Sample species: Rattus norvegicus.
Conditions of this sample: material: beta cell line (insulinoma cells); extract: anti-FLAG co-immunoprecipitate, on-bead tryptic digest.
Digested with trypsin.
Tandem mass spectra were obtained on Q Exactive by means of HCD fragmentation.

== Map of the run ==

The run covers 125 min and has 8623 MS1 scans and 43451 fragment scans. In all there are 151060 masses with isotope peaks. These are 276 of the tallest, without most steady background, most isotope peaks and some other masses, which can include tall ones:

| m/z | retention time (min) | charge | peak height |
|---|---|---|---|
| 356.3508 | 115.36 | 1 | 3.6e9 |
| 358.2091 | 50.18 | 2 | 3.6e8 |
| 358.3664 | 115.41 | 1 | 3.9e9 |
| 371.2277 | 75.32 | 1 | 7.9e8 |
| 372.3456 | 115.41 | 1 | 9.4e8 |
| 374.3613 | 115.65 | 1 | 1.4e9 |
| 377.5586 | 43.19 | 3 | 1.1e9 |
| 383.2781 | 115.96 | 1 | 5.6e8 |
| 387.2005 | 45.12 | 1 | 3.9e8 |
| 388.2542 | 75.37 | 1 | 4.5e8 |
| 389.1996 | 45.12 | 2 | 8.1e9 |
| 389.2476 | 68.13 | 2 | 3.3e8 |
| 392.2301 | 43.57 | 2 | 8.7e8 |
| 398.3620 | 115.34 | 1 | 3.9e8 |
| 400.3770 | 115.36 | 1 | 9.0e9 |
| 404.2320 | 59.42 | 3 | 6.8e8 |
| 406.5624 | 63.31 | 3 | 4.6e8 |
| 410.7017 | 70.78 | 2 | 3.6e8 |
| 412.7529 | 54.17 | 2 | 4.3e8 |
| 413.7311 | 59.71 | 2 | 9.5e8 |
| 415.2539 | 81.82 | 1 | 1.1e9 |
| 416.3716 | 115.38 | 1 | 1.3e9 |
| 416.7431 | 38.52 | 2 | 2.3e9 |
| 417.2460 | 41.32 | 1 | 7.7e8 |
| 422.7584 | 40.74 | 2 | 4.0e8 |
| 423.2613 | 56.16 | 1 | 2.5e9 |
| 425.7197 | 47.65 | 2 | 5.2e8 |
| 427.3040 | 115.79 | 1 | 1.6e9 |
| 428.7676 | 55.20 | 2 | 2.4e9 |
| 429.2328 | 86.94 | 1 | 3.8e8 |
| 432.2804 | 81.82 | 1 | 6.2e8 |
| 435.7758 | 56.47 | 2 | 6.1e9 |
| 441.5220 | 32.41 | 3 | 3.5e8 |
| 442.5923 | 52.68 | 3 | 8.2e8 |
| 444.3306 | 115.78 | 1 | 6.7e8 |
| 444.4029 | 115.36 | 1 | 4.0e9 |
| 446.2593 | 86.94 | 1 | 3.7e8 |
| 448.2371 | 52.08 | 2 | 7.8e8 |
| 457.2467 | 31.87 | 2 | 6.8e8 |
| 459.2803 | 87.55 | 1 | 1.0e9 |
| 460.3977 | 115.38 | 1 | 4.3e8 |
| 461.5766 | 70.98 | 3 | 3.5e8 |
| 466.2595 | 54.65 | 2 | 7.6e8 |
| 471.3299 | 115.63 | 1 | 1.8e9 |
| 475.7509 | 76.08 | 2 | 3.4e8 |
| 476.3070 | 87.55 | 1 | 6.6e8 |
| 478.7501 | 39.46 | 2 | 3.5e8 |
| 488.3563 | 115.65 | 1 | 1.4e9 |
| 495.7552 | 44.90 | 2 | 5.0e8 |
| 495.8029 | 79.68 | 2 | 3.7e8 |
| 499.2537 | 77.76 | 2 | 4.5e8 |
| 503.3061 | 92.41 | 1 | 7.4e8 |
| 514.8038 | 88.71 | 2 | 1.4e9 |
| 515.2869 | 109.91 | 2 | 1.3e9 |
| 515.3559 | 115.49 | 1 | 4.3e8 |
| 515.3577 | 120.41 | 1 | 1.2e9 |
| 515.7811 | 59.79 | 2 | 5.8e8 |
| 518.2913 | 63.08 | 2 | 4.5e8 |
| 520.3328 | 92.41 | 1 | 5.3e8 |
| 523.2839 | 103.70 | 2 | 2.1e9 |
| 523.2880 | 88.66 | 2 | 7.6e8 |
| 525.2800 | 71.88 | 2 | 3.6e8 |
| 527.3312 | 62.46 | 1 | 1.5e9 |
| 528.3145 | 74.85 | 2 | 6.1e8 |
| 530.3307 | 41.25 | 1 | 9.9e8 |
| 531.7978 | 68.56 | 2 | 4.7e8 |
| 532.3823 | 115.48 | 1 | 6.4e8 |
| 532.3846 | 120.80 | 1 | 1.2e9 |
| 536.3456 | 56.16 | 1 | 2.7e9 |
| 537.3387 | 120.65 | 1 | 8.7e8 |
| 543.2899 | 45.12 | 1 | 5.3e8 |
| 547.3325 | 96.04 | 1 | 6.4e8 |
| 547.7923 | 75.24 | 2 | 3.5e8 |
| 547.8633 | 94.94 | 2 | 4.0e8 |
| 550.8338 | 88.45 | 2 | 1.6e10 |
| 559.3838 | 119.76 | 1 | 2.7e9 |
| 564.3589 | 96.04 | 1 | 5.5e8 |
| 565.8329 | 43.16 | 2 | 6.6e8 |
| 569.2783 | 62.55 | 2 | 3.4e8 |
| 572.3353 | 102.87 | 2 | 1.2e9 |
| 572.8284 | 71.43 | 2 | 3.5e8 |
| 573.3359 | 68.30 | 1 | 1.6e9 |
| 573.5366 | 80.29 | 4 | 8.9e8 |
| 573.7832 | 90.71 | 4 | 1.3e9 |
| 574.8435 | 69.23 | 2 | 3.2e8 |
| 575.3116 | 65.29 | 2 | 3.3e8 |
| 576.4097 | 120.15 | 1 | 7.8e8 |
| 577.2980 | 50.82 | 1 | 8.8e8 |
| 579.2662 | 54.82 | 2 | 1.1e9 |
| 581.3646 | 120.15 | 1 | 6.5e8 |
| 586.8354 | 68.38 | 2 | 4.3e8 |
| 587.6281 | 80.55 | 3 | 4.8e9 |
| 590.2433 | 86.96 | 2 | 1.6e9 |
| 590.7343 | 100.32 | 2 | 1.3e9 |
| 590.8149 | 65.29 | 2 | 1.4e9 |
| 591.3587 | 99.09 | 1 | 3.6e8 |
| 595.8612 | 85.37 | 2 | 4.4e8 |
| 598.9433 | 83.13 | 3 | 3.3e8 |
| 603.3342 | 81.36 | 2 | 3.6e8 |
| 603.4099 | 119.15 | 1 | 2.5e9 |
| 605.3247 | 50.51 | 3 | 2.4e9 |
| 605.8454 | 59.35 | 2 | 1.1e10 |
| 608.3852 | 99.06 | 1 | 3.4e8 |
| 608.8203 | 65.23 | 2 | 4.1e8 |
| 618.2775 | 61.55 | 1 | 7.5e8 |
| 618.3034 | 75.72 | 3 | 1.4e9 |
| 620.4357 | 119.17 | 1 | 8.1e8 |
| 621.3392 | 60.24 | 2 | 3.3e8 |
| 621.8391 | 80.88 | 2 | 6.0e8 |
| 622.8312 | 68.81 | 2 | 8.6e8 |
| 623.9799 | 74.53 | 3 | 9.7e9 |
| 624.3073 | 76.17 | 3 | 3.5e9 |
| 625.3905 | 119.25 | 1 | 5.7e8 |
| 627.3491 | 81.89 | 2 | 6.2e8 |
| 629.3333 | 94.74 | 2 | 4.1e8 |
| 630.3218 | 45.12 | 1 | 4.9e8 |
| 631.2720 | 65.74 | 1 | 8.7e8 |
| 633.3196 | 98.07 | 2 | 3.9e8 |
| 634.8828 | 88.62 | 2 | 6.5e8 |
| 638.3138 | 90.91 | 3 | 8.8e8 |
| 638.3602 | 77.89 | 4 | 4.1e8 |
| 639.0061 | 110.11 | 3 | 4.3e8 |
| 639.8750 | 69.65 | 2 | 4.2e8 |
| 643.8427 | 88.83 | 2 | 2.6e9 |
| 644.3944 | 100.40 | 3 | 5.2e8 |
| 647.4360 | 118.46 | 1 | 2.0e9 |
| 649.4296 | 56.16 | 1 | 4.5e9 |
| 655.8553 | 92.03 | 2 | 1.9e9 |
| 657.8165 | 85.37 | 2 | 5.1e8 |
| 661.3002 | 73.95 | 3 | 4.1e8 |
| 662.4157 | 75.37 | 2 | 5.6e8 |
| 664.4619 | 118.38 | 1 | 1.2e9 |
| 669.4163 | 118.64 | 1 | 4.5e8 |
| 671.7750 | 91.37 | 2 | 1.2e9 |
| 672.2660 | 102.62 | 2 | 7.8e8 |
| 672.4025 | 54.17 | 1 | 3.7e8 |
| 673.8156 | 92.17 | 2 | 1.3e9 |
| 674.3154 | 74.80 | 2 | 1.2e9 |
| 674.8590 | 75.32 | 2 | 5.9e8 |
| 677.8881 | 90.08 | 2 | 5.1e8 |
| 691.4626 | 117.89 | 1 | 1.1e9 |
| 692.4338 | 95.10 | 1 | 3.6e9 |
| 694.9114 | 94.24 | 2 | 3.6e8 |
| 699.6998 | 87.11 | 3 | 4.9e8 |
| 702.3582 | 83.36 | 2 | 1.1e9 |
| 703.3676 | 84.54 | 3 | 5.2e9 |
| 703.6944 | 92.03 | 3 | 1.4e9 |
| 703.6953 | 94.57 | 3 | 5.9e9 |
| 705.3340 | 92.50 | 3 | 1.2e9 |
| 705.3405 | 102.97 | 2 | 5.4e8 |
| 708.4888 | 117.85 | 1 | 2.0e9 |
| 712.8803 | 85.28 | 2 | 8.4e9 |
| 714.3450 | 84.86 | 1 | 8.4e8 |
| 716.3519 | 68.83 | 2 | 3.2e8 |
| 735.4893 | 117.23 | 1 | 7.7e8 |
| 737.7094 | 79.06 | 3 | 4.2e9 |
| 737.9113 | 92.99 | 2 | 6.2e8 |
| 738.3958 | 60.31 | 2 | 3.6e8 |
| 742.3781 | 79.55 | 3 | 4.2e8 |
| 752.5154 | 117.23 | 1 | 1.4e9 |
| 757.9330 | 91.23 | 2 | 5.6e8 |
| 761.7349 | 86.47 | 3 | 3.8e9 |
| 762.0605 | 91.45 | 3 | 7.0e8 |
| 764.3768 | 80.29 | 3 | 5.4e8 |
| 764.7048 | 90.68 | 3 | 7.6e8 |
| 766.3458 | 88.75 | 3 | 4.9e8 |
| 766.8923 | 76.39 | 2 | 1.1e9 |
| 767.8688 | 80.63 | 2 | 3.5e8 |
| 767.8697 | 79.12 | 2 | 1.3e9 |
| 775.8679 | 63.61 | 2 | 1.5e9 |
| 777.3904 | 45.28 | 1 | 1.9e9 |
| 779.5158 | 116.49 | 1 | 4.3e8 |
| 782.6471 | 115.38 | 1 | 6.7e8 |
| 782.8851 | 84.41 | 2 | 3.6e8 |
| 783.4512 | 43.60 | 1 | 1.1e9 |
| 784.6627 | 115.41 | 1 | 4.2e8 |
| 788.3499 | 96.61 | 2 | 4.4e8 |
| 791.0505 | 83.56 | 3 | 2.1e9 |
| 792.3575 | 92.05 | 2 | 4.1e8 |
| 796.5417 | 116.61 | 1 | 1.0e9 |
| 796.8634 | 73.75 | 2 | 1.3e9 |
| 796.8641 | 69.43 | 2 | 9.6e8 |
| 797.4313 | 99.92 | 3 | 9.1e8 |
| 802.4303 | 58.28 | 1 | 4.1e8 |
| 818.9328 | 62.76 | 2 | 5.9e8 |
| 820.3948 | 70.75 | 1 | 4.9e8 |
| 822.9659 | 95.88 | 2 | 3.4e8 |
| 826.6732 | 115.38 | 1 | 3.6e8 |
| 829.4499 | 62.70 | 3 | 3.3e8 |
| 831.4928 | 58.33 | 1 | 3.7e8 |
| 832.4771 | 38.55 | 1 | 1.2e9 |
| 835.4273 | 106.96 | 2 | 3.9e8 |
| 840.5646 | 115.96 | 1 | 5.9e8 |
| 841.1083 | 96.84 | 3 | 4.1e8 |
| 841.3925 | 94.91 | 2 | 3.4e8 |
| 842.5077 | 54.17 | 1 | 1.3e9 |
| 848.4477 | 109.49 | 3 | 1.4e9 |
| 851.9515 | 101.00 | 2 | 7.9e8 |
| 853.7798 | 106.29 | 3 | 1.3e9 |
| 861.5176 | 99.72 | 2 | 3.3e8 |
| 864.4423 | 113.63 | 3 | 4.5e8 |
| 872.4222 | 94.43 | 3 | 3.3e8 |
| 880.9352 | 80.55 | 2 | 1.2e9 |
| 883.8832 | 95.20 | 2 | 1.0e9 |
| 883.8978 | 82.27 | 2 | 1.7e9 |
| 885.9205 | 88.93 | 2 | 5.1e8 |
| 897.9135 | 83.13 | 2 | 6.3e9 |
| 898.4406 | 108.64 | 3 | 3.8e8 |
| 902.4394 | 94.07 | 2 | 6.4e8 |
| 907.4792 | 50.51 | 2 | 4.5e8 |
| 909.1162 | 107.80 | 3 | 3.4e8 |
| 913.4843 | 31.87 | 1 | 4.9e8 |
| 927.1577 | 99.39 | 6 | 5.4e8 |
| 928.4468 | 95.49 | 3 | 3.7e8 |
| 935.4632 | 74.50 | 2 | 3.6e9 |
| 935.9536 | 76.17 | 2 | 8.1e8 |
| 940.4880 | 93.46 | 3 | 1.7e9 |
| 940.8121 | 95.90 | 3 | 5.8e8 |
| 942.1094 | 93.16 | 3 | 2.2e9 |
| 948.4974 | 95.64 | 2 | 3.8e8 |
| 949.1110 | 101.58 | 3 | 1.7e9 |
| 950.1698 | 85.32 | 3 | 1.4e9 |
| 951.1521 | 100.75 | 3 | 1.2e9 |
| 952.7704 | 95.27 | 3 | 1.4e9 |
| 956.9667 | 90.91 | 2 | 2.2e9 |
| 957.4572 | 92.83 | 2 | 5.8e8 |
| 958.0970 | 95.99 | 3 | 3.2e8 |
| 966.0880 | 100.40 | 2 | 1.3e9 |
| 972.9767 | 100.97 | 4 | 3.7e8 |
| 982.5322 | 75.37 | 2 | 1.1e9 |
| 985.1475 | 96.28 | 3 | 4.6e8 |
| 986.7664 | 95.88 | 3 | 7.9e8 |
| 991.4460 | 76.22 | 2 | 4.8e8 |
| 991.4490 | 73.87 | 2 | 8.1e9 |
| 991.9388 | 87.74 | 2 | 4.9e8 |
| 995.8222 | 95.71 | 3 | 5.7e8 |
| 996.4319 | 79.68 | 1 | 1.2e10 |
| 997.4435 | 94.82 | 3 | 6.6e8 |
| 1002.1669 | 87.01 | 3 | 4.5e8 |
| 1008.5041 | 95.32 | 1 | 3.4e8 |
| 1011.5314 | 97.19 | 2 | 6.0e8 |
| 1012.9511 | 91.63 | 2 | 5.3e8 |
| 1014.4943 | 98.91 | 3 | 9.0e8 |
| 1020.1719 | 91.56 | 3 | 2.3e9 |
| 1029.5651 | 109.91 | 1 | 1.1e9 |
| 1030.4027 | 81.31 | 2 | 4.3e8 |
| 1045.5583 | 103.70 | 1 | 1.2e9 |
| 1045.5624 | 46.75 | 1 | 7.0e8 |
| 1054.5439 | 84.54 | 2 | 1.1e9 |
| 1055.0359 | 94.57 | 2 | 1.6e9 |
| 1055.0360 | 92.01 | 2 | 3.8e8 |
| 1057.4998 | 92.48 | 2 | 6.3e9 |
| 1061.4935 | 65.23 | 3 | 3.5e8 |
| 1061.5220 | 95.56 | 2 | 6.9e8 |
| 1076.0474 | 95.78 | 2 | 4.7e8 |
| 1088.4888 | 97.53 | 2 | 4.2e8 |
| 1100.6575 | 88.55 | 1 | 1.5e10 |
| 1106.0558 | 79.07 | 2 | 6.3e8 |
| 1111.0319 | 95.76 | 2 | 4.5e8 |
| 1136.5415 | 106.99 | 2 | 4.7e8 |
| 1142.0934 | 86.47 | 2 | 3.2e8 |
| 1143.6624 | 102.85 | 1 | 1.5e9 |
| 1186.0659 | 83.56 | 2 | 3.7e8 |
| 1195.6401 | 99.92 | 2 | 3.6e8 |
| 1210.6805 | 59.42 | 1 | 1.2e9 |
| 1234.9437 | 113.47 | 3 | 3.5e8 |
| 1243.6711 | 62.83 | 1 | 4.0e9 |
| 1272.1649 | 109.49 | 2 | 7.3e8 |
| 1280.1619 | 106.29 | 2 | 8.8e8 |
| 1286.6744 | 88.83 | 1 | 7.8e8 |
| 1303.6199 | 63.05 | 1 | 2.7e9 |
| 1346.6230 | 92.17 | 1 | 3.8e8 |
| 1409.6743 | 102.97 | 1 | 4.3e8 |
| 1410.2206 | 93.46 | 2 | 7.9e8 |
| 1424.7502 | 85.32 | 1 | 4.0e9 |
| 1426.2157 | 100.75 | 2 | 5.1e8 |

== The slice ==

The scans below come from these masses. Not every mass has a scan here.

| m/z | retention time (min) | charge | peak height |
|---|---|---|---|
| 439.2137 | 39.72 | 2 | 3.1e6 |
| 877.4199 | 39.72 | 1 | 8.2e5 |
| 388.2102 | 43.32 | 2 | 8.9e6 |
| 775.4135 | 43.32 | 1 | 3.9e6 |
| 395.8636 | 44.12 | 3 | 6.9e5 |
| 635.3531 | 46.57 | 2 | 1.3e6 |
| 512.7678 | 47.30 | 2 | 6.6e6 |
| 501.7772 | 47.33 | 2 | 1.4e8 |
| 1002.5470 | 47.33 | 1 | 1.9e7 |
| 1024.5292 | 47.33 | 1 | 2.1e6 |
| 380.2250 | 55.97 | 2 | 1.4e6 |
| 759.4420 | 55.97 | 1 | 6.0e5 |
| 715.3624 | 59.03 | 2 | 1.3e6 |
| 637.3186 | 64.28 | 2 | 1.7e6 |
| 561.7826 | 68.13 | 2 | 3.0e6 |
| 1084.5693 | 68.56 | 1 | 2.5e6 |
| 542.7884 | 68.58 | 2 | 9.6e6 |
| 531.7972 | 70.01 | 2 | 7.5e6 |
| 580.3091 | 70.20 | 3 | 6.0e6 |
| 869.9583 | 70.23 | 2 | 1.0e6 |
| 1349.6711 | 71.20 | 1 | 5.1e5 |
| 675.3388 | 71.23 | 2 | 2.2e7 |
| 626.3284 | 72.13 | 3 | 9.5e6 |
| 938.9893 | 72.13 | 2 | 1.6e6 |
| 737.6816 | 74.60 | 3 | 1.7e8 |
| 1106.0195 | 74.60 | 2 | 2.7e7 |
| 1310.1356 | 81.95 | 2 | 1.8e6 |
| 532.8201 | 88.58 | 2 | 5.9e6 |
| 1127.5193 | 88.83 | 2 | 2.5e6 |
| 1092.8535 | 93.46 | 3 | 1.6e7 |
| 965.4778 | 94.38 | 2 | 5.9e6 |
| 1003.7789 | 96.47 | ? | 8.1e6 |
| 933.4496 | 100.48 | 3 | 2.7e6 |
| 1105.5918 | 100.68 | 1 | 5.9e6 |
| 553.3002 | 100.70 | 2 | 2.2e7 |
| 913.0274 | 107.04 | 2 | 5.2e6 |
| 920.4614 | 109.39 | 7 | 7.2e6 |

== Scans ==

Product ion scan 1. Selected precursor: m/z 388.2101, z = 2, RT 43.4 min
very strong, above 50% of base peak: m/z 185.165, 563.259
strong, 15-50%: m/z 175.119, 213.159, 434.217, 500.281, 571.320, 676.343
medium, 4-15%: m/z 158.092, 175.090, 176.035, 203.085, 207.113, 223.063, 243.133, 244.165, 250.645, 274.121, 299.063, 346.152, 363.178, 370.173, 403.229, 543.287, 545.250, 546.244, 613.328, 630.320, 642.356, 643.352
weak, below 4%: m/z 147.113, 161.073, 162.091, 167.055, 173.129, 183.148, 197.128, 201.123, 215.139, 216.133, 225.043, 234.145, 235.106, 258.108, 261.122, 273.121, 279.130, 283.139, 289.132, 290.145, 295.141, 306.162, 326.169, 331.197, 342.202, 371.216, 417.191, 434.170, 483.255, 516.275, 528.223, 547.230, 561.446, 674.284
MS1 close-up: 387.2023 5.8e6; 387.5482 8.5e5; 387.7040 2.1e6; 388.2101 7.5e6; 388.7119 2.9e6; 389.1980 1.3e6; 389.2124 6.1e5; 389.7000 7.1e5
Interpreted peaks: 158.092 y1-17, 175.119 y1, 185.165 a2, 213.159 b2, 215.139 internal LE-28, 243.133 internal LE, 258.108 internal EAG, 289.132 y2-17, 306.162 y2, 342.202 b3, 346.152 y3-17, 363.178 y3, 417.191 y4-17, 434.217 y4, 545.250 y5-18, 563.259 y5, 676.343 y6
Candidate peptides:
  VLEAGMR: confident

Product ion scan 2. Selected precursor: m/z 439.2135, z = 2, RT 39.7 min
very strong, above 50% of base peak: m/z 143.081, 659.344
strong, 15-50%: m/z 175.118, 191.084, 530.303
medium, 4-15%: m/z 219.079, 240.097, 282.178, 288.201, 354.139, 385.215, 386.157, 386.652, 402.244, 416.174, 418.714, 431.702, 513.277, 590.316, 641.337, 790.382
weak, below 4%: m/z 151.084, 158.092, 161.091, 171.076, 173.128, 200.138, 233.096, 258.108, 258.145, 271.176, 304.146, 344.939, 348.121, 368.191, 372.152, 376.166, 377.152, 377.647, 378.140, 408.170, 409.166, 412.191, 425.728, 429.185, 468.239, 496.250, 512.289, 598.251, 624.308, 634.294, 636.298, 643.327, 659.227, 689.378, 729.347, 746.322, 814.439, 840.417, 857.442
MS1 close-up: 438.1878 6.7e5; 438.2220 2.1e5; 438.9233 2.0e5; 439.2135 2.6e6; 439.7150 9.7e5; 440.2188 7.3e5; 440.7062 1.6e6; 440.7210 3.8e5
Interpreted peaks: 158.092 y1-17, 175.118 y1, 191.084 a2, 219.079 b2, 240.097 internal EQ-18, 258.108 internal EQ, 271.176 y2-17, 288.201 y2, 348.121 b3, 354.139 internal EQN-18, 372.152 internal EQN, 385.215 y3-17, 402.244 y3, 512.289 y4-18, 513.277 y4-17, 530.303 y4, 641.337 y5-18, 659.344 y5, 790.382 y6
Candidate peptides:
  SMEQNLR: confident

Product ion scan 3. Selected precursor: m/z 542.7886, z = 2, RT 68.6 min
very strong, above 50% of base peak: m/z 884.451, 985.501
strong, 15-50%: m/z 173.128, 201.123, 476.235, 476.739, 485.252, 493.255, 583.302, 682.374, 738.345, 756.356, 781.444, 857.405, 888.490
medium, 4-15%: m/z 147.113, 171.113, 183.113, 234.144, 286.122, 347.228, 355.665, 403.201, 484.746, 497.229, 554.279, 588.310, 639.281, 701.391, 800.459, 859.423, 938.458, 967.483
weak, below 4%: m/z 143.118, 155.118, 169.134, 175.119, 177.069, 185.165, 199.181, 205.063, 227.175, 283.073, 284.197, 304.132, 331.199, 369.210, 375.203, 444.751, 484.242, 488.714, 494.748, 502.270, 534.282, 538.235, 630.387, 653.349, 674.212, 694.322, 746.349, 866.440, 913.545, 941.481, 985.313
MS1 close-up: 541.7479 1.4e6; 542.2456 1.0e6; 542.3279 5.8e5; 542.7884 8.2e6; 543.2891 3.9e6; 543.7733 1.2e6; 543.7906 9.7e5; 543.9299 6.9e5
Interpreted peaks: 147.113 y1, 173.128 a2, 177.069 internal TC-28, 183.113 b2-18, 201.123 b2, 205.063 internal TC, 234.144 y2, 286.122 b3-18, 304.132 b3, 347.228 y3, 375.203 a4, 403.201 b4, 484.242 y4, 493.255 y9^2+, 502.270 b5, 583.302 y5, 682.374 y6, 738.345 b7, 781.444 y7, 866.440 y8-18, 884.451 y8, 938.458 b9, 967.483 y9-18, 985.501 y9
Candidate peptides:
  VTCVVVDISK with a sodium ion in place of a proton (+21.982 Da) (unlocalised): probable

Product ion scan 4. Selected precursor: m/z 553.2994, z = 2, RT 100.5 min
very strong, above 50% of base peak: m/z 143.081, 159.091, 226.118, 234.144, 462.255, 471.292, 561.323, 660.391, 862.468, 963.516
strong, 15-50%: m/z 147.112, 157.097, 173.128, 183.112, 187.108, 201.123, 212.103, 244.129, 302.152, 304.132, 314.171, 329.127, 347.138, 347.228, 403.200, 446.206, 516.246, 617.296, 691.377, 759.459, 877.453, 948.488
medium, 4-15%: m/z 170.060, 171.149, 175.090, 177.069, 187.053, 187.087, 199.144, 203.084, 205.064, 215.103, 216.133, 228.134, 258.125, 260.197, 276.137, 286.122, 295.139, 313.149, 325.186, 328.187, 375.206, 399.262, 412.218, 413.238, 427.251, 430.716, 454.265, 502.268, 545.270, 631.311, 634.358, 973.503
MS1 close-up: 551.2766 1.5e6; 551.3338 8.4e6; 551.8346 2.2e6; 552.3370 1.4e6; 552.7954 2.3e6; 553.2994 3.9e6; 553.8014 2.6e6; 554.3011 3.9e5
Relative to scan 3, this peptide measures about 21.02 Da heavier. Shared peaks include that scan's y1, y2 and y3.
Interpreted peaks: 143.081 b1, 147.112 y1, 171.149 internal VV-28, 173.128 internal IS-28, 175.090 internal CV-28, 177.069 internal TC-28, 183.112 internal IS-18, 187.053 internal TC-18, 187.108 internal VD-28, 199.144 internal VV, 201.123 internal IS, 203.084 internal CV, 205.064 internal TC, 215.103 internal VD, 216.133 a2, 226.118 b2-18, 234.144 y2, 244.129 b2, 286.122 internal TCV-18, 302.152 internal CVV, 304.132 internal TCV, 314.171 internal VVD, 328.187 internal VDI, 329.127 b3-18, 347.138 b3, 347.228 y3, 403.200 internal TCVV, 413.238 internal VVVD, 427.251 internal VVDI, 446.206 b4, 462.255 y4, 545.270 b5, 561.323 y5, 660.391 y6, 759.459 y7, 862.468 y8, 963.516 y9
Candidate peptides:
  (+43.01)-VTCVVVDISK: probable

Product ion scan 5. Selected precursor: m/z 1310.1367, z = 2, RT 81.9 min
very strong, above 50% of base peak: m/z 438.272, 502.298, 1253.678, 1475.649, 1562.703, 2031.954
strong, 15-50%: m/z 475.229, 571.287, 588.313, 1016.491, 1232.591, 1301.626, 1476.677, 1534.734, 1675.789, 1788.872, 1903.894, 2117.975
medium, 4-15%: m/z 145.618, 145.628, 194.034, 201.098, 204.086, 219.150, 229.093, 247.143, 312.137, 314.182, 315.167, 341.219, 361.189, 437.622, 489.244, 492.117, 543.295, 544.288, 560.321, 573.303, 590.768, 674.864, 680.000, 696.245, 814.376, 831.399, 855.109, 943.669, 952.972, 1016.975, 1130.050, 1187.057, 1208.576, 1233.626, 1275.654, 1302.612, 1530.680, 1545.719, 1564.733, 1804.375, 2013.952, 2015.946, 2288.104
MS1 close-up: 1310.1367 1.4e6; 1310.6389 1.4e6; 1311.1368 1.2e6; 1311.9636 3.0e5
Interpreted peaks: 201.098 internal NN-28, 219.150 a2, 229.093 internal NN, 247.143 b2, 314.182 y3-18, 315.167 y3-17, 361.189 b3, 475.229 b4, 489.244 internal FNNI, 502.298 y5, 560.321 a5, 571.287 b5-17, 588.313 b5, 814.376 b8-17, 831.399 b8, 1016.491 y20^2+, 1130.050 y22^2+, 1187.057 y23^2+, 1208.576 b23^2+, 1232.591 y11, 1301.626 prec-17^2+, 1562.703 y15, 1675.789 y16, 1788.872 y17, 1903.894 y18, 2013.952 y20-18, 2031.954 y20, 2117.975 b20, 2288.104 b22
Candidate peptides:
  VFNNIGADLLSGGESENREDGLQGK: confident

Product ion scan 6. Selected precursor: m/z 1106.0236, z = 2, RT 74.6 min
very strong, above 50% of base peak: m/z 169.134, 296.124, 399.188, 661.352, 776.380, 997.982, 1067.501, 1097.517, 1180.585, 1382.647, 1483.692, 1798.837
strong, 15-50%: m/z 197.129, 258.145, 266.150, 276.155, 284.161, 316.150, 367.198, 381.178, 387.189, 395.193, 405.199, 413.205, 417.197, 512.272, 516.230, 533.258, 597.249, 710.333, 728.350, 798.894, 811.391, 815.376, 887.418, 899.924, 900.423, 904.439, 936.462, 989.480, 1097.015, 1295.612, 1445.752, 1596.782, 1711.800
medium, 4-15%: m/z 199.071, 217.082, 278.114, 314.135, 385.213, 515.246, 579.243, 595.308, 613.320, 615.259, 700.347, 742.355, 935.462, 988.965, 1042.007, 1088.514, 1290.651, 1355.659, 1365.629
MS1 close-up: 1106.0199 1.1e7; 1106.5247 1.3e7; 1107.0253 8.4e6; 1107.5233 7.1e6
Interpreted peaks: 169.134 internal PV-28, 197.129 internal PV, 199.071 b2-18, 217.082 b2, 258.145 y2-18, 266.150 internal SPV-18, 276.155 y2, 284.161 internal SPV, 296.124 b3-18, 314.135 b3, 316.150 internal SDL, 387.189 y3-18, 395.193 b4-18, 399.188 internal PVSD, 405.199 y3, 413.205 b4, 417.197 internal SDLT, 512.272 internal PVSDL, 515.246 y4-18, 516.230 y4-17, 533.258 y4, 597.249 b6-18, 613.320 internal PVSDLT, 615.259 b6, 661.352 y5, 700.347 a7, 710.333 b7-18, 728.350 b7, 742.355 y12^2+, 776.380 y6, 798.894 y13^2+, 811.391 b8-18, 887.418 y7-17, 899.924 y15^2+, 900.423 y15^2+ isotope, 904.439 y7, 997.982 y17^2+, 1067.501 y8, 1097.015 prec-18^2+, 1097.517 prec-17^2+, 1180.585 y9, 1295.612 y10, 1365.629 y11-17, 1382.647 y11, 1483.692 y12, 1596.782 y13, 1711.800 y14, 1798.837 y15
Candidate peptides:
  ESPVSDLTSDLYQDKQEEK: confident

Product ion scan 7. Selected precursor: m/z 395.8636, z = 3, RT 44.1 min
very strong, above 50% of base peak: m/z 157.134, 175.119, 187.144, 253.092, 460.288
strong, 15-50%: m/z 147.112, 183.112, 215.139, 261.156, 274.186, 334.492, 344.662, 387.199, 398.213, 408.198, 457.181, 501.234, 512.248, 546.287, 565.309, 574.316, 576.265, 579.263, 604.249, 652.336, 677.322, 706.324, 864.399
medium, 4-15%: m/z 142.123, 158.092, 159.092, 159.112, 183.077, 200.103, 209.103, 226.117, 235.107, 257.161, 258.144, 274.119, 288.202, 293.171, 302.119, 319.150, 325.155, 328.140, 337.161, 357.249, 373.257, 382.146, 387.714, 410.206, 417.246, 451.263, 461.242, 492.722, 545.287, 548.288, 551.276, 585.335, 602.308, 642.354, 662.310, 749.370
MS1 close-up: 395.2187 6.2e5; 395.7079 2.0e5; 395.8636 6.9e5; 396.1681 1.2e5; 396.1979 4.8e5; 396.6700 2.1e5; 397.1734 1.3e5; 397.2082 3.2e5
Interpreted peaks: 147.112 y1, 157.134 a2, 261.156 y2, 334.492 y8^3+, 398.213 y3, 492.722 y8-17^2+, 501.234 y8^2+, 545.287 y4, 602.308 y5, 749.370 y6, 864.399 y7
Candidate peptides:
  AIHDFGFHNK: confident

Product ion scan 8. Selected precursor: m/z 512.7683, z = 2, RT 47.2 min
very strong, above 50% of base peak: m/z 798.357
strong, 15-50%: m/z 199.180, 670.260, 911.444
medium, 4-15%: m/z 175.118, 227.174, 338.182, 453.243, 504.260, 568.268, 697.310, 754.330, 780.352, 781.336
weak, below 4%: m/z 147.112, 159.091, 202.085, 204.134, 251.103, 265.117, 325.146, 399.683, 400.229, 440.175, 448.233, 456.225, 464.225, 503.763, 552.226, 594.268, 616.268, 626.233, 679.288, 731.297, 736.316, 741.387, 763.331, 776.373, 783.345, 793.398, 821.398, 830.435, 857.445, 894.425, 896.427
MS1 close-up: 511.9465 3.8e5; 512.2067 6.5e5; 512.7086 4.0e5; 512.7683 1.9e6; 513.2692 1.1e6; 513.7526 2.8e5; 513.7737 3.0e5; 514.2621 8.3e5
Interpreted peaks: 147.112 y1, 199.180 a2, 204.134 y2, 227.174 b2, 399.683 y7^2+, 456.225 y8^2+, 503.763 prec-18^2+, 568.268 y5, 594.268 b5, 697.310 y6, 780.352 y7-18, 781.336 y7-17, 793.398 a7, 798.357 y7, 821.398 b7, 911.444 y8
Candidate peptides:
  LITEDVQGK plus a sodium ion in place of a proton (+21.982 Da), site not determined: probable

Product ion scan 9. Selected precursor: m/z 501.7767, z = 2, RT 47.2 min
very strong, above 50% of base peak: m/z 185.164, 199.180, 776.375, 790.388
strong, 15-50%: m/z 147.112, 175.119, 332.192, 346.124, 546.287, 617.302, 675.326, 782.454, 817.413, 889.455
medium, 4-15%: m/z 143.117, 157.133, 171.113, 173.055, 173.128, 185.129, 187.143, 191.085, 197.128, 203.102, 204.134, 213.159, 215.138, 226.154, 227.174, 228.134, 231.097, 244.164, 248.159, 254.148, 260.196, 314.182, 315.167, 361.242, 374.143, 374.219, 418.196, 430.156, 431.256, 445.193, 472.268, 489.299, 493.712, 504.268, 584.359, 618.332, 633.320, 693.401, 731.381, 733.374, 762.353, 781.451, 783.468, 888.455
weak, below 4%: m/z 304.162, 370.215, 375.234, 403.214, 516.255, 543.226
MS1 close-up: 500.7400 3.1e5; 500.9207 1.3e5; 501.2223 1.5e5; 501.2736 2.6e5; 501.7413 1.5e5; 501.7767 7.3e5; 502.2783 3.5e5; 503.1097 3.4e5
Against scan 8, the neutral mass is about 21.98 Da lighter. The peaks in common include scan 8's b2, y1 and y2. Shifted by that mass: scan 8's y5 to 546.287, y6 to 675.326, y7 to 776.375, y8 to 889.455.
Interpreted peaks: 147.112 y1, 199.180 a2, 204.134 y2, 227.174 b2, 314.182 y3-18, 315.167 y3-17, 332.192 y3, 346.124 internal TED, 431.256 y4, 445.193 internal TEDV, 546.287 y5, 675.326 y6, 776.375 y7, 889.455 y8
Candidate peptides:
  LITEDVQGK: confident

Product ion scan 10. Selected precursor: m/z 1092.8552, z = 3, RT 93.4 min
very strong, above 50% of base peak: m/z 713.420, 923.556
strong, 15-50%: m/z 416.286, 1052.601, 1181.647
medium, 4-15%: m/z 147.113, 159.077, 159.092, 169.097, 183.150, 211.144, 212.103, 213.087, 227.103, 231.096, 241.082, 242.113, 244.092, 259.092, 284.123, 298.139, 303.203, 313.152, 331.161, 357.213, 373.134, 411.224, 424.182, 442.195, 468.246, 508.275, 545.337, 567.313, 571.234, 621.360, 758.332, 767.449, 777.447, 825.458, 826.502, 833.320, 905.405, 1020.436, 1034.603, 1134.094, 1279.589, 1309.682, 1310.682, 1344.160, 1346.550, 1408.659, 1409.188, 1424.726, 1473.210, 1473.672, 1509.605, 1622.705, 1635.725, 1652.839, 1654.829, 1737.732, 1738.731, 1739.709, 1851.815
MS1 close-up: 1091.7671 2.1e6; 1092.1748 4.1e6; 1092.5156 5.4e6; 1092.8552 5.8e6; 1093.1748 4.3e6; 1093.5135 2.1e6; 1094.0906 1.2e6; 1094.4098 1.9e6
Interpreted peaks: 147.113 y1, 159.077 b2, 169.097 internal PA, 183.150 internal PL-28, 211.144 internal PL, 212.103 b3-18, 213.087 internal TE-18, 227.103 internal EP, 231.096 internal TE, 241.082 internal EE-18, 244.092 internal NE, 259.092 internal EE, 298.139 internal PAE, 303.203 y3, 313.152 b4-18, 331.161 b4, 357.213 y7^2+, 373.134 internal NEE, 411.224 internal LPAE, 416.286 y4, 442.195 b5-18, 468.246 internal PAELG, 508.275 internal PLPAE, 567.313 internal PAELGV, 571.234 b6-18, 621.360 internal PLPAEL, 713.420 y7, 826.502 y8, 833.320 b8, 923.556 y9, 1052.601 y10, 1181.647 y11, 1310.682 y12, 1346.550 b12, 1424.726 y13, 1509.605 b13, 1622.705 b14, 1652.839 y15, 1737.732 b15, 1738.731 b15 isotope
Candidate peptides:
  ASATEEEDFTQHYIDLNEEEPLPAELGVK at M+2: confident

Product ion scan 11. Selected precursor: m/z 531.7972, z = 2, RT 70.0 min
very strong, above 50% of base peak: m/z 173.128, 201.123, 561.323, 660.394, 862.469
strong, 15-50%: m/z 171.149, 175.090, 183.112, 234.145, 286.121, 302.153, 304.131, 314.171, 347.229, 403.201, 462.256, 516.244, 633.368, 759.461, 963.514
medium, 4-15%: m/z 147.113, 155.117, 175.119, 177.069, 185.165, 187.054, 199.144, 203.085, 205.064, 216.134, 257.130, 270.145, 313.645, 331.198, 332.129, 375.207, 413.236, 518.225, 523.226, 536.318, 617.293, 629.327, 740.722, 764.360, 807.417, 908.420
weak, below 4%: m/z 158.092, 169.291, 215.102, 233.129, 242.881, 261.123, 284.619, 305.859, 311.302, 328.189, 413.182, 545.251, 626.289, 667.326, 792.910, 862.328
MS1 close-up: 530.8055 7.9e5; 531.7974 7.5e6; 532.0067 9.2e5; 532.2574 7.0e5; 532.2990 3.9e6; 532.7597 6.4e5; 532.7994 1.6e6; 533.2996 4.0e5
Compared with scan 3, this peptide measures about 21.98 Da lighter. Recurring here: that scan's b2, b3, b4, y1, y2 and y3. Moved by the same mass: that scan's y4 to 462.256, y5 to 561.323, y6 to 660.394, y7 to 759.461, y8 to 862.469.
Interpreted peaks: 147.113 y1, 171.149 internal VV-28, 173.128 a2, 175.090 internal CV-28, 177.069 internal TC-28, 183.112 b2-18, 187.054 internal TC-18, 199.144 internal VV, 201.123 b2, 203.085 internal CV, 205.064 internal TC, 215.102 internal VD, 216.134 y2-18, 234.145 y2, 286.121 b3-18, 302.153 internal CVV, 304.131 b3, 314.171 internal VVD, 328.189 internal VDI, 347.229 y3, 375.207 a4, 403.201 b4, 413.236 internal VVVD, 462.256 y4, 561.323 y5, 660.394 y6, 759.461 y7, 862.469 y8, 963.514 y9
Candidate peptides:
  VTCVVVDISK: confident

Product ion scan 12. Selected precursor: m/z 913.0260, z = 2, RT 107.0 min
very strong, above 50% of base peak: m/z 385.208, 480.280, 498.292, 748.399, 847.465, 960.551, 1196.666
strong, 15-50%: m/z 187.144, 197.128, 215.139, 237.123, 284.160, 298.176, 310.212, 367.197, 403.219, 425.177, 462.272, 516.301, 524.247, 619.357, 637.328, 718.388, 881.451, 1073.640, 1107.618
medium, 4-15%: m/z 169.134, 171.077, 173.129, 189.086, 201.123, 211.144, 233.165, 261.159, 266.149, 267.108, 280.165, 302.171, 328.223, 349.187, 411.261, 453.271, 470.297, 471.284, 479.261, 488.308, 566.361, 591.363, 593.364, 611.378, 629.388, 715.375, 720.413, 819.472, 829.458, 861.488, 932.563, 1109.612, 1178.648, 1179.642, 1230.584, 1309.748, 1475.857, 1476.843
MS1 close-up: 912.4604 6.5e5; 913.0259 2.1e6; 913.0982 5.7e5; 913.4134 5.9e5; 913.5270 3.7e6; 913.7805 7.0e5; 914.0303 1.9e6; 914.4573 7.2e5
Interpreted peaks: 171.077 b2-18, 189.086 b2, 237.123 y2, 284.160 b3-18, 302.171 b3, 310.212 internal LTL-18, 328.223 internal LTL, 385.208 b4-18, 403.219 b4, 425.177 internal GTHE, 479.261 internal HEVI, 488.308 a5, 498.292 b5-18, 516.301 b5, 611.378 b6-18, 619.357 internal PLLGTH, 629.388 b6, 715.375 y6, 1178.648 y11-18, 1179.642 y11-18 isotope, 1196.666 y11, 1309.748 y12, 1475.857 b14
Candidate peptides:
  STLTLIPLLGTHEVIFA: confident

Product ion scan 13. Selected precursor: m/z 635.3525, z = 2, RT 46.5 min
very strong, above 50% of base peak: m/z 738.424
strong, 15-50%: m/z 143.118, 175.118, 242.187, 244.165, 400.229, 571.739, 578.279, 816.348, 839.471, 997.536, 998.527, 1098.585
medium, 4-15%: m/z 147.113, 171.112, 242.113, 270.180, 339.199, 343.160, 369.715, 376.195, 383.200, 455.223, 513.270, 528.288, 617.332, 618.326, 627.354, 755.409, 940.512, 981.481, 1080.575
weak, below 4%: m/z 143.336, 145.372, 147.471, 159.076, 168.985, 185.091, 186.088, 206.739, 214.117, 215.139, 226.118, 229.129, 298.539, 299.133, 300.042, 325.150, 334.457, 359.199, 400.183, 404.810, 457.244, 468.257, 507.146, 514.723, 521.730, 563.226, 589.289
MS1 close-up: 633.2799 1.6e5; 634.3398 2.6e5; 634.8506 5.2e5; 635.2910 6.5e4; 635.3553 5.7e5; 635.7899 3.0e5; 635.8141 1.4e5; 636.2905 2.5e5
Interpreted peaks: 143.118 a2, 159.076 internal TG, 171.112 b2, 175.118 y1, 226.118 internal QP, 244.165 a3, 339.199 internal PIQ, 369.715 y6^2+, 383.200 y3-17, 400.229 y3, 513.270 b6-18, 528.288 y4, 738.424 y6, 839.471 y7, 940.512 y8, 997.536 y9, 1080.575 y10-18, 1098.585 y10
Candidate peptides:
  AVTGTTPIQPQR at M+1: confident

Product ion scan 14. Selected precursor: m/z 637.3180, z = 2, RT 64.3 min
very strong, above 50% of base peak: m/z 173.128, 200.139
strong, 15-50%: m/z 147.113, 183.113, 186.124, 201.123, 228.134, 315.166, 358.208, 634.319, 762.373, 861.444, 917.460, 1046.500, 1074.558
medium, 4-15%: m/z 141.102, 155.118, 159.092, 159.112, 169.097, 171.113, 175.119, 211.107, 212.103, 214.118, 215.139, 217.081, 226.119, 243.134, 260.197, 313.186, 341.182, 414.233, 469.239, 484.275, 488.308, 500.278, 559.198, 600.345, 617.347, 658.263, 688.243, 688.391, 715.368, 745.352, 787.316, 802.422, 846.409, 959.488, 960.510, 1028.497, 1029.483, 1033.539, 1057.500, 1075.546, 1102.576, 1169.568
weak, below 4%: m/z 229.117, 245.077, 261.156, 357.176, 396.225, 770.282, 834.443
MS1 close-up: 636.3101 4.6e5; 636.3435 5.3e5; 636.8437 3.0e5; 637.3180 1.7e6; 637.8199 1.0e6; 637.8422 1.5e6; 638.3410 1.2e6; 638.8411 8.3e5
Interpreted peaks: 147.113 y1, 200.139 a2, 211.107 b2-17, 228.134 b2, 260.197 y2, 357.176 b3, 488.308 y4, 617.347 y5, 688.391 y6, 802.422 y7, 917.460 y8, 1028.497 y9-18, 1029.483 y9-17, 1046.500 y9
Candidate peptides:
  NIEDNAEEVIK: confident

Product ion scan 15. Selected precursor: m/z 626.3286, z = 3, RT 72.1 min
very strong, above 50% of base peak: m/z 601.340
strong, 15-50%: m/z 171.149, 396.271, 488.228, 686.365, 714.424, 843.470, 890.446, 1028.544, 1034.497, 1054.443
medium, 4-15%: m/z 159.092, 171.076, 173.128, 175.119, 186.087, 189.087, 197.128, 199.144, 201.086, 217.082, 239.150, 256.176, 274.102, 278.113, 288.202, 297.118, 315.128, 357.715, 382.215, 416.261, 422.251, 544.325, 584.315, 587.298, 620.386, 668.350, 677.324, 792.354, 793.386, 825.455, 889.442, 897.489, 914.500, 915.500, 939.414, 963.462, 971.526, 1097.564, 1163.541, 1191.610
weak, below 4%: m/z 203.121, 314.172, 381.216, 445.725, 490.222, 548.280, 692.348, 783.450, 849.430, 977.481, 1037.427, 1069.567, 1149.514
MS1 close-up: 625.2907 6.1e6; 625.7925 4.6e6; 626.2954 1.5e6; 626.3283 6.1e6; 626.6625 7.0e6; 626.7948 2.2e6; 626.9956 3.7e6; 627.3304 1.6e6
Interpreted peaks: 171.149 internal VV-28, 175.119 y1, 186.087 internal GQ, 199.144 internal VV, 201.086 internal AE, 239.150 b2-17, 256.176 b2, 278.113 internal YGG, 288.202 y2, 314.172 internal AEI, 315.128 internal GGAE, 357.715 y6^2+, 416.261 y3, 488.228 b4, 544.325 y4, 584.315 y5-17, 587.298 b5, 601.340 y5, 668.350 b6-18, 686.365 b6, 714.424 y6, 825.455 y7-18, 843.470 y7, 849.430 b7, 889.442 y16^2+, 897.489 y8-17, 914.500 y8, 915.500 y8 isotope, 963.462 b9, 971.526 y9, 1028.544 y10, 1034.497 b10, 1163.541 b11, 1191.610 y11
Candidate peptides:
  VRPC(+31.99)VVYGGAEIGQQIR: probable

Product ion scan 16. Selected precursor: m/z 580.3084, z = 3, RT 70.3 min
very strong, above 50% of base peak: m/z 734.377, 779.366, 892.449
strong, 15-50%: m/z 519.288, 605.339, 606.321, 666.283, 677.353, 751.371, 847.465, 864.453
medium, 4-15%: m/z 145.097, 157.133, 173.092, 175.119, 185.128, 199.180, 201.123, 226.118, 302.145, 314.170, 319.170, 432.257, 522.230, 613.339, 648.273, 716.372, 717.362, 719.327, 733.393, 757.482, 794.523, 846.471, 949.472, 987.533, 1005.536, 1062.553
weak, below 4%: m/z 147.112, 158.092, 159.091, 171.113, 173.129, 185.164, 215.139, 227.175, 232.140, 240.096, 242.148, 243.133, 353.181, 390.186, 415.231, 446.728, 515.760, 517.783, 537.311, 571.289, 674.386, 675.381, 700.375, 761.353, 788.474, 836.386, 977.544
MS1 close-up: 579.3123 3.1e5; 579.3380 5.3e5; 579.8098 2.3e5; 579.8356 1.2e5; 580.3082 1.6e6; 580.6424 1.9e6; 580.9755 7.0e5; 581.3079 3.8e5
Interpreted peaks: 158.092 y1-17, 171.113 internal LG, 173.129 internal SL-28, 175.119 y1, 199.180 internal LL-28, 201.123 internal SL, 227.175 internal LL, 232.140 y2, 242.148 internal LGA, 302.145 y3-17, 319.170 y3, 390.186 b7^2+, 415.231 y4-17, 432.257 y4, 446.728 b8^2+, 519.288 y5, 522.230 b4, 537.311 y11^2+, 606.321 y6, 648.273 b6-18, 666.283 b6, 677.353 y7, 716.372 y8-18, 734.377 y8, 751.371 a7, 761.353 b7-18, 779.366 b7, 847.465 y9, 864.453 a8, 892.449 b8, 977.544 a9, 987.533 b9-18, 1005.536 b9, 1062.553 b10
Candidate peptides:
  YRSDGSLLLGASSLSGR: confident

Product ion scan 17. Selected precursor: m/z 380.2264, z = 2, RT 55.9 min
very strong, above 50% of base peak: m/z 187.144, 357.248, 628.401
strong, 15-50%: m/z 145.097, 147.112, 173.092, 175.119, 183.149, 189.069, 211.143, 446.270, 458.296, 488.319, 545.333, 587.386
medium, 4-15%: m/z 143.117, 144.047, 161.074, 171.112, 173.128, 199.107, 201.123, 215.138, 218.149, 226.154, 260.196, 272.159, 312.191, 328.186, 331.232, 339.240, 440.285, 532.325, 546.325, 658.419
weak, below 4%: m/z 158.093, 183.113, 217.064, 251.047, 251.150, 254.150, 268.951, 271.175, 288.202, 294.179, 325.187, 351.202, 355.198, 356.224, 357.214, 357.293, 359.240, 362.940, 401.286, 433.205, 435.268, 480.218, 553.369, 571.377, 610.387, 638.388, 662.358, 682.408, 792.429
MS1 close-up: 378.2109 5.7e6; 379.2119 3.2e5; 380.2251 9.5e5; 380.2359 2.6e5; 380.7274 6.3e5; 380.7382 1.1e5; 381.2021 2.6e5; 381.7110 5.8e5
Interpreted peaks: 147.112 y1, 161.074 a2, 189.069 b2, 254.150 internal GIT-18, 260.196 y2, 272.159 internal GIT, 294.179 internal ITP-18, 312.191 internal ITP, 339.240 y3-18, 357.248 y3, 440.285 y4-18, 458.296 y4, 553.369 y5-18, 571.377 y5, 610.387 y6-18, 628.401 y6
Candidate peptides:
  MGITPLK: confident

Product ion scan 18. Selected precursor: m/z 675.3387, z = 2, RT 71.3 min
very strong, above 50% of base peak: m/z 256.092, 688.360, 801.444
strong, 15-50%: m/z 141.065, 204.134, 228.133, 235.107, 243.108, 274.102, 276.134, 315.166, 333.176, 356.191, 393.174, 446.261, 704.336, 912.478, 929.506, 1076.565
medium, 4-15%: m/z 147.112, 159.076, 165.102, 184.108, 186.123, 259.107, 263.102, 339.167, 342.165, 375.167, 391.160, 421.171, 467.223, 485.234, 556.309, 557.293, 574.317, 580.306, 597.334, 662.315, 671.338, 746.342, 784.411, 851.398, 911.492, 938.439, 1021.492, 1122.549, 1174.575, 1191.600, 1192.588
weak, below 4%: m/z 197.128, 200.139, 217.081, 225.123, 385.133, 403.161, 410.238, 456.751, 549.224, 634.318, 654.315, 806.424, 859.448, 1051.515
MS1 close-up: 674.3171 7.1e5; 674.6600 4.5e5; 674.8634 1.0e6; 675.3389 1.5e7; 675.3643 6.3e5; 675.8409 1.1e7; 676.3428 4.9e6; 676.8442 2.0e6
Interpreted peaks: 141.065 b2-18, 147.112 y1, 159.076 b2, 186.123 y2-18, 200.139 internal LN-28, 204.134 y2, 217.081 internal TD, 228.133 internal LN, 235.107 internal DF-28, 243.108 internal NQ, 256.092 b3-18, 263.102 internal DF, 274.102 b3, 276.134 internal FQ, 315.166 y3-18, 333.176 y3, 356.191 internal QLN, 391.160 internal DFQ, 393.174 a4, 403.161 b4-18, 421.171 b4, 446.261 y4, 485.234 internal NQLQ(+0.98), 549.224 b5, 557.293 y5-17, 574.317 y5, 634.318 a6, 662.315 b6, 671.338 y6-17, 688.360 y6, 784.411 y7-17, 801.444 y7, 912.478 y8-17, 929.506 y8, 1076.565 y9, 1174.575 y10-17, 1191.600 y10
Candidate peptides:
  GTDFQLNQLQ(+0.98)GK: confident

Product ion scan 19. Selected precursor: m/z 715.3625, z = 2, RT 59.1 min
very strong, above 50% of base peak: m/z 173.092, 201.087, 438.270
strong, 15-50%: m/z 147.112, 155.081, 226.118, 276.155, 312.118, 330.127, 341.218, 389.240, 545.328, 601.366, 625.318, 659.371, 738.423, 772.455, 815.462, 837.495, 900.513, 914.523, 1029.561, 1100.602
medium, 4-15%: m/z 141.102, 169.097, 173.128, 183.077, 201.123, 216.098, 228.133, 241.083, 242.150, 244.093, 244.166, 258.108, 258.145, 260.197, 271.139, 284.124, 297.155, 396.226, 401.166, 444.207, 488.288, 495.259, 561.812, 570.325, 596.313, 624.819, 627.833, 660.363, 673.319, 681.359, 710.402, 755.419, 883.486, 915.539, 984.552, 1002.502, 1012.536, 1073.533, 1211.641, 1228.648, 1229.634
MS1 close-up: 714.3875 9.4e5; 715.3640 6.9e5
Interpreted peaks: 147.112 y1, 173.092 a2, 183.077 b2-18, 201.087 b2, 228.133 internal LN, 242.150 internal QL, 258.108 internal EQ, 258.145 y2-18, 271.139 internal NGV, 276.155 y2, 312.118 b3-18, 330.127 b3, 389.240 y3, 401.166 b4, 545.328 y5, 659.371 y6, 772.455 y7, 883.486 y8-17, 900.513 y8, 1012.536 y9-17, 1029.561 y9, 1100.602 y10, 1229.634 y11
Candidate peptides:
  AEEAEQLNGVIEK: confident

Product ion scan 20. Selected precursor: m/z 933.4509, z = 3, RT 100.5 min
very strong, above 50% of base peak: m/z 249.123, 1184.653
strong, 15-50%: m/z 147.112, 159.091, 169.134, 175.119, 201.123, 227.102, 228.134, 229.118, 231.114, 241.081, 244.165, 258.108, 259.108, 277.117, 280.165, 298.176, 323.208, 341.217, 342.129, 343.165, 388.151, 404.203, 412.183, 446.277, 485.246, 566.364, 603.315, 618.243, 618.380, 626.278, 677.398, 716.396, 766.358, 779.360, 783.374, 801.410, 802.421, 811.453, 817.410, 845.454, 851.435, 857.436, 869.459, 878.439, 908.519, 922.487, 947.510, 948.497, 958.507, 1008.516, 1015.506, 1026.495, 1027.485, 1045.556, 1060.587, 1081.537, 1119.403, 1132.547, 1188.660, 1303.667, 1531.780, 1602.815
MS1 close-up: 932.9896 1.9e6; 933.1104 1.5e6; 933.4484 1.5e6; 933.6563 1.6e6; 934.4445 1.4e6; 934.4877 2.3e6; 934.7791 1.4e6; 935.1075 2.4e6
Interpreted peaks: 147.112 y1, 249.123 a2, 259.108 b2-18, 277.117 b2, 388.151 b3-18, 618.243 b5-18, 618.380 y5, 857.436 y15-17^2+, 922.487 y16^2+, 947.510 y8, 1015.506 y18^2+, 1060.587 y9, 1303.667 y11, 1531.780 y13, 1602.815 y14
Candidate peptides:
  EFEETMDALQADIDQLEAEKTELK at M+2: probable

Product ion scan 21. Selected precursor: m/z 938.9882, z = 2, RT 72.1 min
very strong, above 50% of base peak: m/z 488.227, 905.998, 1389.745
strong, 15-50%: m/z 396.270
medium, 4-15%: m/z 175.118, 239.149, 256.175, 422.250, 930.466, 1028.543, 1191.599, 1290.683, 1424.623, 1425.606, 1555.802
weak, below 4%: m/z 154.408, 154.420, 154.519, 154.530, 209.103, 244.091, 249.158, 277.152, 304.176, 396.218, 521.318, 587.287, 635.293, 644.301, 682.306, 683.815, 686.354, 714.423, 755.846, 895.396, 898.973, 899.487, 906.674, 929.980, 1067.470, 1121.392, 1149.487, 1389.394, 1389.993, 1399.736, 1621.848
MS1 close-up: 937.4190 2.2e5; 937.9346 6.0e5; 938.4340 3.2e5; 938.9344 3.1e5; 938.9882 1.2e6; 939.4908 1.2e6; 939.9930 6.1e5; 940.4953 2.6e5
Interpreted peaks: 175.118 y1, 239.149 b2-17, 256.175 b2, 488.227 b4, 587.287 b5, 686.354 b6, 714.423 y6, 929.980 prec-18^2+, 930.466 prec-17^2+, 1028.543 y10, 1191.599 y11, 1290.683 y12, 1389.745 y13
Candidate peptides:
  VRPC(+31.99)VVYGGAEIGQQIR: possible

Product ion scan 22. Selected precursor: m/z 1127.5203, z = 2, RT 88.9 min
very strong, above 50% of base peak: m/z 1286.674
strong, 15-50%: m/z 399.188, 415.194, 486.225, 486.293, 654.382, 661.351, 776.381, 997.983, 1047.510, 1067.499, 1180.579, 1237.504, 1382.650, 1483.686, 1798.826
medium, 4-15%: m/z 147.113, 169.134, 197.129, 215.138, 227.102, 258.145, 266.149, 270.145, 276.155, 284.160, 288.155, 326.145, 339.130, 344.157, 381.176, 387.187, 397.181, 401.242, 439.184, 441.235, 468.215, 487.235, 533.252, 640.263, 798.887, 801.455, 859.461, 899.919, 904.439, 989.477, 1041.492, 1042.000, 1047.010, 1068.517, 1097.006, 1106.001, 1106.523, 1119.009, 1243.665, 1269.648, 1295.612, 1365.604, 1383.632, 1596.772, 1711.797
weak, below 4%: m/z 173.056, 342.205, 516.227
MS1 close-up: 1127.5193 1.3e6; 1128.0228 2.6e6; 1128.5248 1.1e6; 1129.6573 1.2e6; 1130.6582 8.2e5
Against scan 6, the neutral mass is about 42.99 Da heavier. Recurring here: that scan's y11, y12, y13, y13^2+, y14, y15, y15^2+ and y17^2+.
Interpreted peaks: 147.113 y1, 173.056 b1, 258.145 y2-18, 266.149 internal SPV-18, 276.155 y2, 284.160 internal SPV, 339.130 b3-18, 387.187 y3-18, 399.188 internal PVSD, 516.227 y4-17, 533.252 y4, 640.263 b6-18, 661.351 y5, 776.381 y6, 798.887 y13^2+, 899.919 y15^2+, 904.439 y7, 989.477 y17-17^2+, 997.983 y17^2+, 1041.492 y18^2+, 1042.000 y18^2+ isotope, 1067.499 y8, 1119.009 prec-17^2+, 1180.579 y9, 1295.612 y10, 1365.604 y11-17, 1382.650 y11, 1483.686 y12, 1596.772 y13, 1711.797 y14, 1798.826 y15
Candidate peptides:
  (+43.01)-ESPVSDLTSDLYQDKQEEK: probable

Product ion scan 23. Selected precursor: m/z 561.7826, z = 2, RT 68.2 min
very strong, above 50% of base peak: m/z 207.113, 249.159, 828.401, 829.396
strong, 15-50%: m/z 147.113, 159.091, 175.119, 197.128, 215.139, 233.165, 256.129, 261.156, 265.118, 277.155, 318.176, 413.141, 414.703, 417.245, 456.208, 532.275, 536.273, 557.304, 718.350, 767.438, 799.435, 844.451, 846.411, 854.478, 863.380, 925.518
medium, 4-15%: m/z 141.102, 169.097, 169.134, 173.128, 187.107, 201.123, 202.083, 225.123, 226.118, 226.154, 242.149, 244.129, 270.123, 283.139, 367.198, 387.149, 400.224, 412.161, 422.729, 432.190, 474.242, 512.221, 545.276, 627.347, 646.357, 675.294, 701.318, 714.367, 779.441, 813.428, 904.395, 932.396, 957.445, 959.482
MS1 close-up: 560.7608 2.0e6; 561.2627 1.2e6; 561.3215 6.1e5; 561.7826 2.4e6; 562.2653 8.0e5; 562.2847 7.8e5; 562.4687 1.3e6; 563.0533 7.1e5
Interpreted peaks: 147.113 y1, 159.091 Imm-W, 242.149 internal LQ, 244.129 y2-17, 249.159 a2, 261.156 y2, 277.155 b2, 318.176 y3, 400.224 y4-17, 414.703 y7-18^2+, 417.245 y4, 532.275 y5, 701.318 y6-17, 718.350 y6, 828.401 y7-18, 846.411 y7
Candidate peptides:
  YLQWDVGNK: confident

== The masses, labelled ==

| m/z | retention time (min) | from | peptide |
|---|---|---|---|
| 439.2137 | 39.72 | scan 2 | SMEQNLR |
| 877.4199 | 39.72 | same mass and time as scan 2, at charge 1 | SMEQNLR |
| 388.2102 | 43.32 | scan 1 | VLEAGMR |
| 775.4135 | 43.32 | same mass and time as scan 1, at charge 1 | VLEAGMR |
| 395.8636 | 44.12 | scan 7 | AIHDFGFHNK |
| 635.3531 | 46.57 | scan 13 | AVTGTTPIQPQR at M+1 |
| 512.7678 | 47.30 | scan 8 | LITEDVQGK + a sodium ion in place of a proton (+21.982 Da) (site open) |
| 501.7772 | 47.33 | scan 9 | LITEDVQGK |
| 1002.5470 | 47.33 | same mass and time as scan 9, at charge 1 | LITEDVQGK |
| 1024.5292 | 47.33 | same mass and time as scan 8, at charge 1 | LITEDVQGK plus a sodium ion in place of a proton (+21.982 Da), site not determined |
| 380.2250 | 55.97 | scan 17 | MGITPLK |
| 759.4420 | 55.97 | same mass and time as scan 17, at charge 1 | MGITPLK |
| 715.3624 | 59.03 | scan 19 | AEEAEQLNGVIEK |
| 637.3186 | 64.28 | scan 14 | NIEDNAEEVIK |
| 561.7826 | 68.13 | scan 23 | YLQWDVGNK |
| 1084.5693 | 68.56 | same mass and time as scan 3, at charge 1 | VTCVVVDISK with a sodium ion in place of a proton (+21.982 Da) (unlocalised) |
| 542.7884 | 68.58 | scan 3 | VTCVVVDISK with a sodium ion in place of a proton (+21.982 Da); the site is not settled |
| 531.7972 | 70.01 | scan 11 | VTCVVVDISK |
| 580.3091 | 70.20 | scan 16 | YRSDGSLLLGASSLSGR |
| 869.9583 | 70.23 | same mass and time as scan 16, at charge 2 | YRSDGSLLLGASSLSGR |
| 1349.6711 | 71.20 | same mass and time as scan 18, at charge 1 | GTDFQLNQLQ(+0.98)GK |
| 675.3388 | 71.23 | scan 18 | GTDFQLNQLQ(+0.98)GK |
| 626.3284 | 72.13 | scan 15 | VRPC(+31.99)VVYGGAEIGQQIR |
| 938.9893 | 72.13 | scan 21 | VRPC(+31.99)VVYGGAEIGQQIR (only a guess) |
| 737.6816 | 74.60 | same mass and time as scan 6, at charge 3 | ESPVSDLTSDLYQDKQEEK |
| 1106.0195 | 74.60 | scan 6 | ESPVSDLTSDLYQDKQEEK |
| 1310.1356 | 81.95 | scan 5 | VFNNIGADLLSGGESENREDGLQGK |
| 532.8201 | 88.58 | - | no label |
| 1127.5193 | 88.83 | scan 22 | (+43.01)-ESPVSDLTSDLYQDKQEEK |
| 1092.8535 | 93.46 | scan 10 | ASATEEEDFTQHYIDLNEEEPLPAELGVK at M+2 |
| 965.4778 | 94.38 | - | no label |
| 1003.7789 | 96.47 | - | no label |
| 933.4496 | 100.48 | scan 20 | EFEETMDALQADIDQLEAEKTELK at M+2 |
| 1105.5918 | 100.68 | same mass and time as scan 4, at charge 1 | (+43.01)-VTCVVVDISK |
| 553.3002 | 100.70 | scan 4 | (+43.01)-VTCVVVDISK |
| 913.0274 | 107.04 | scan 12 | STLTLIPLLGTHEVIFA |
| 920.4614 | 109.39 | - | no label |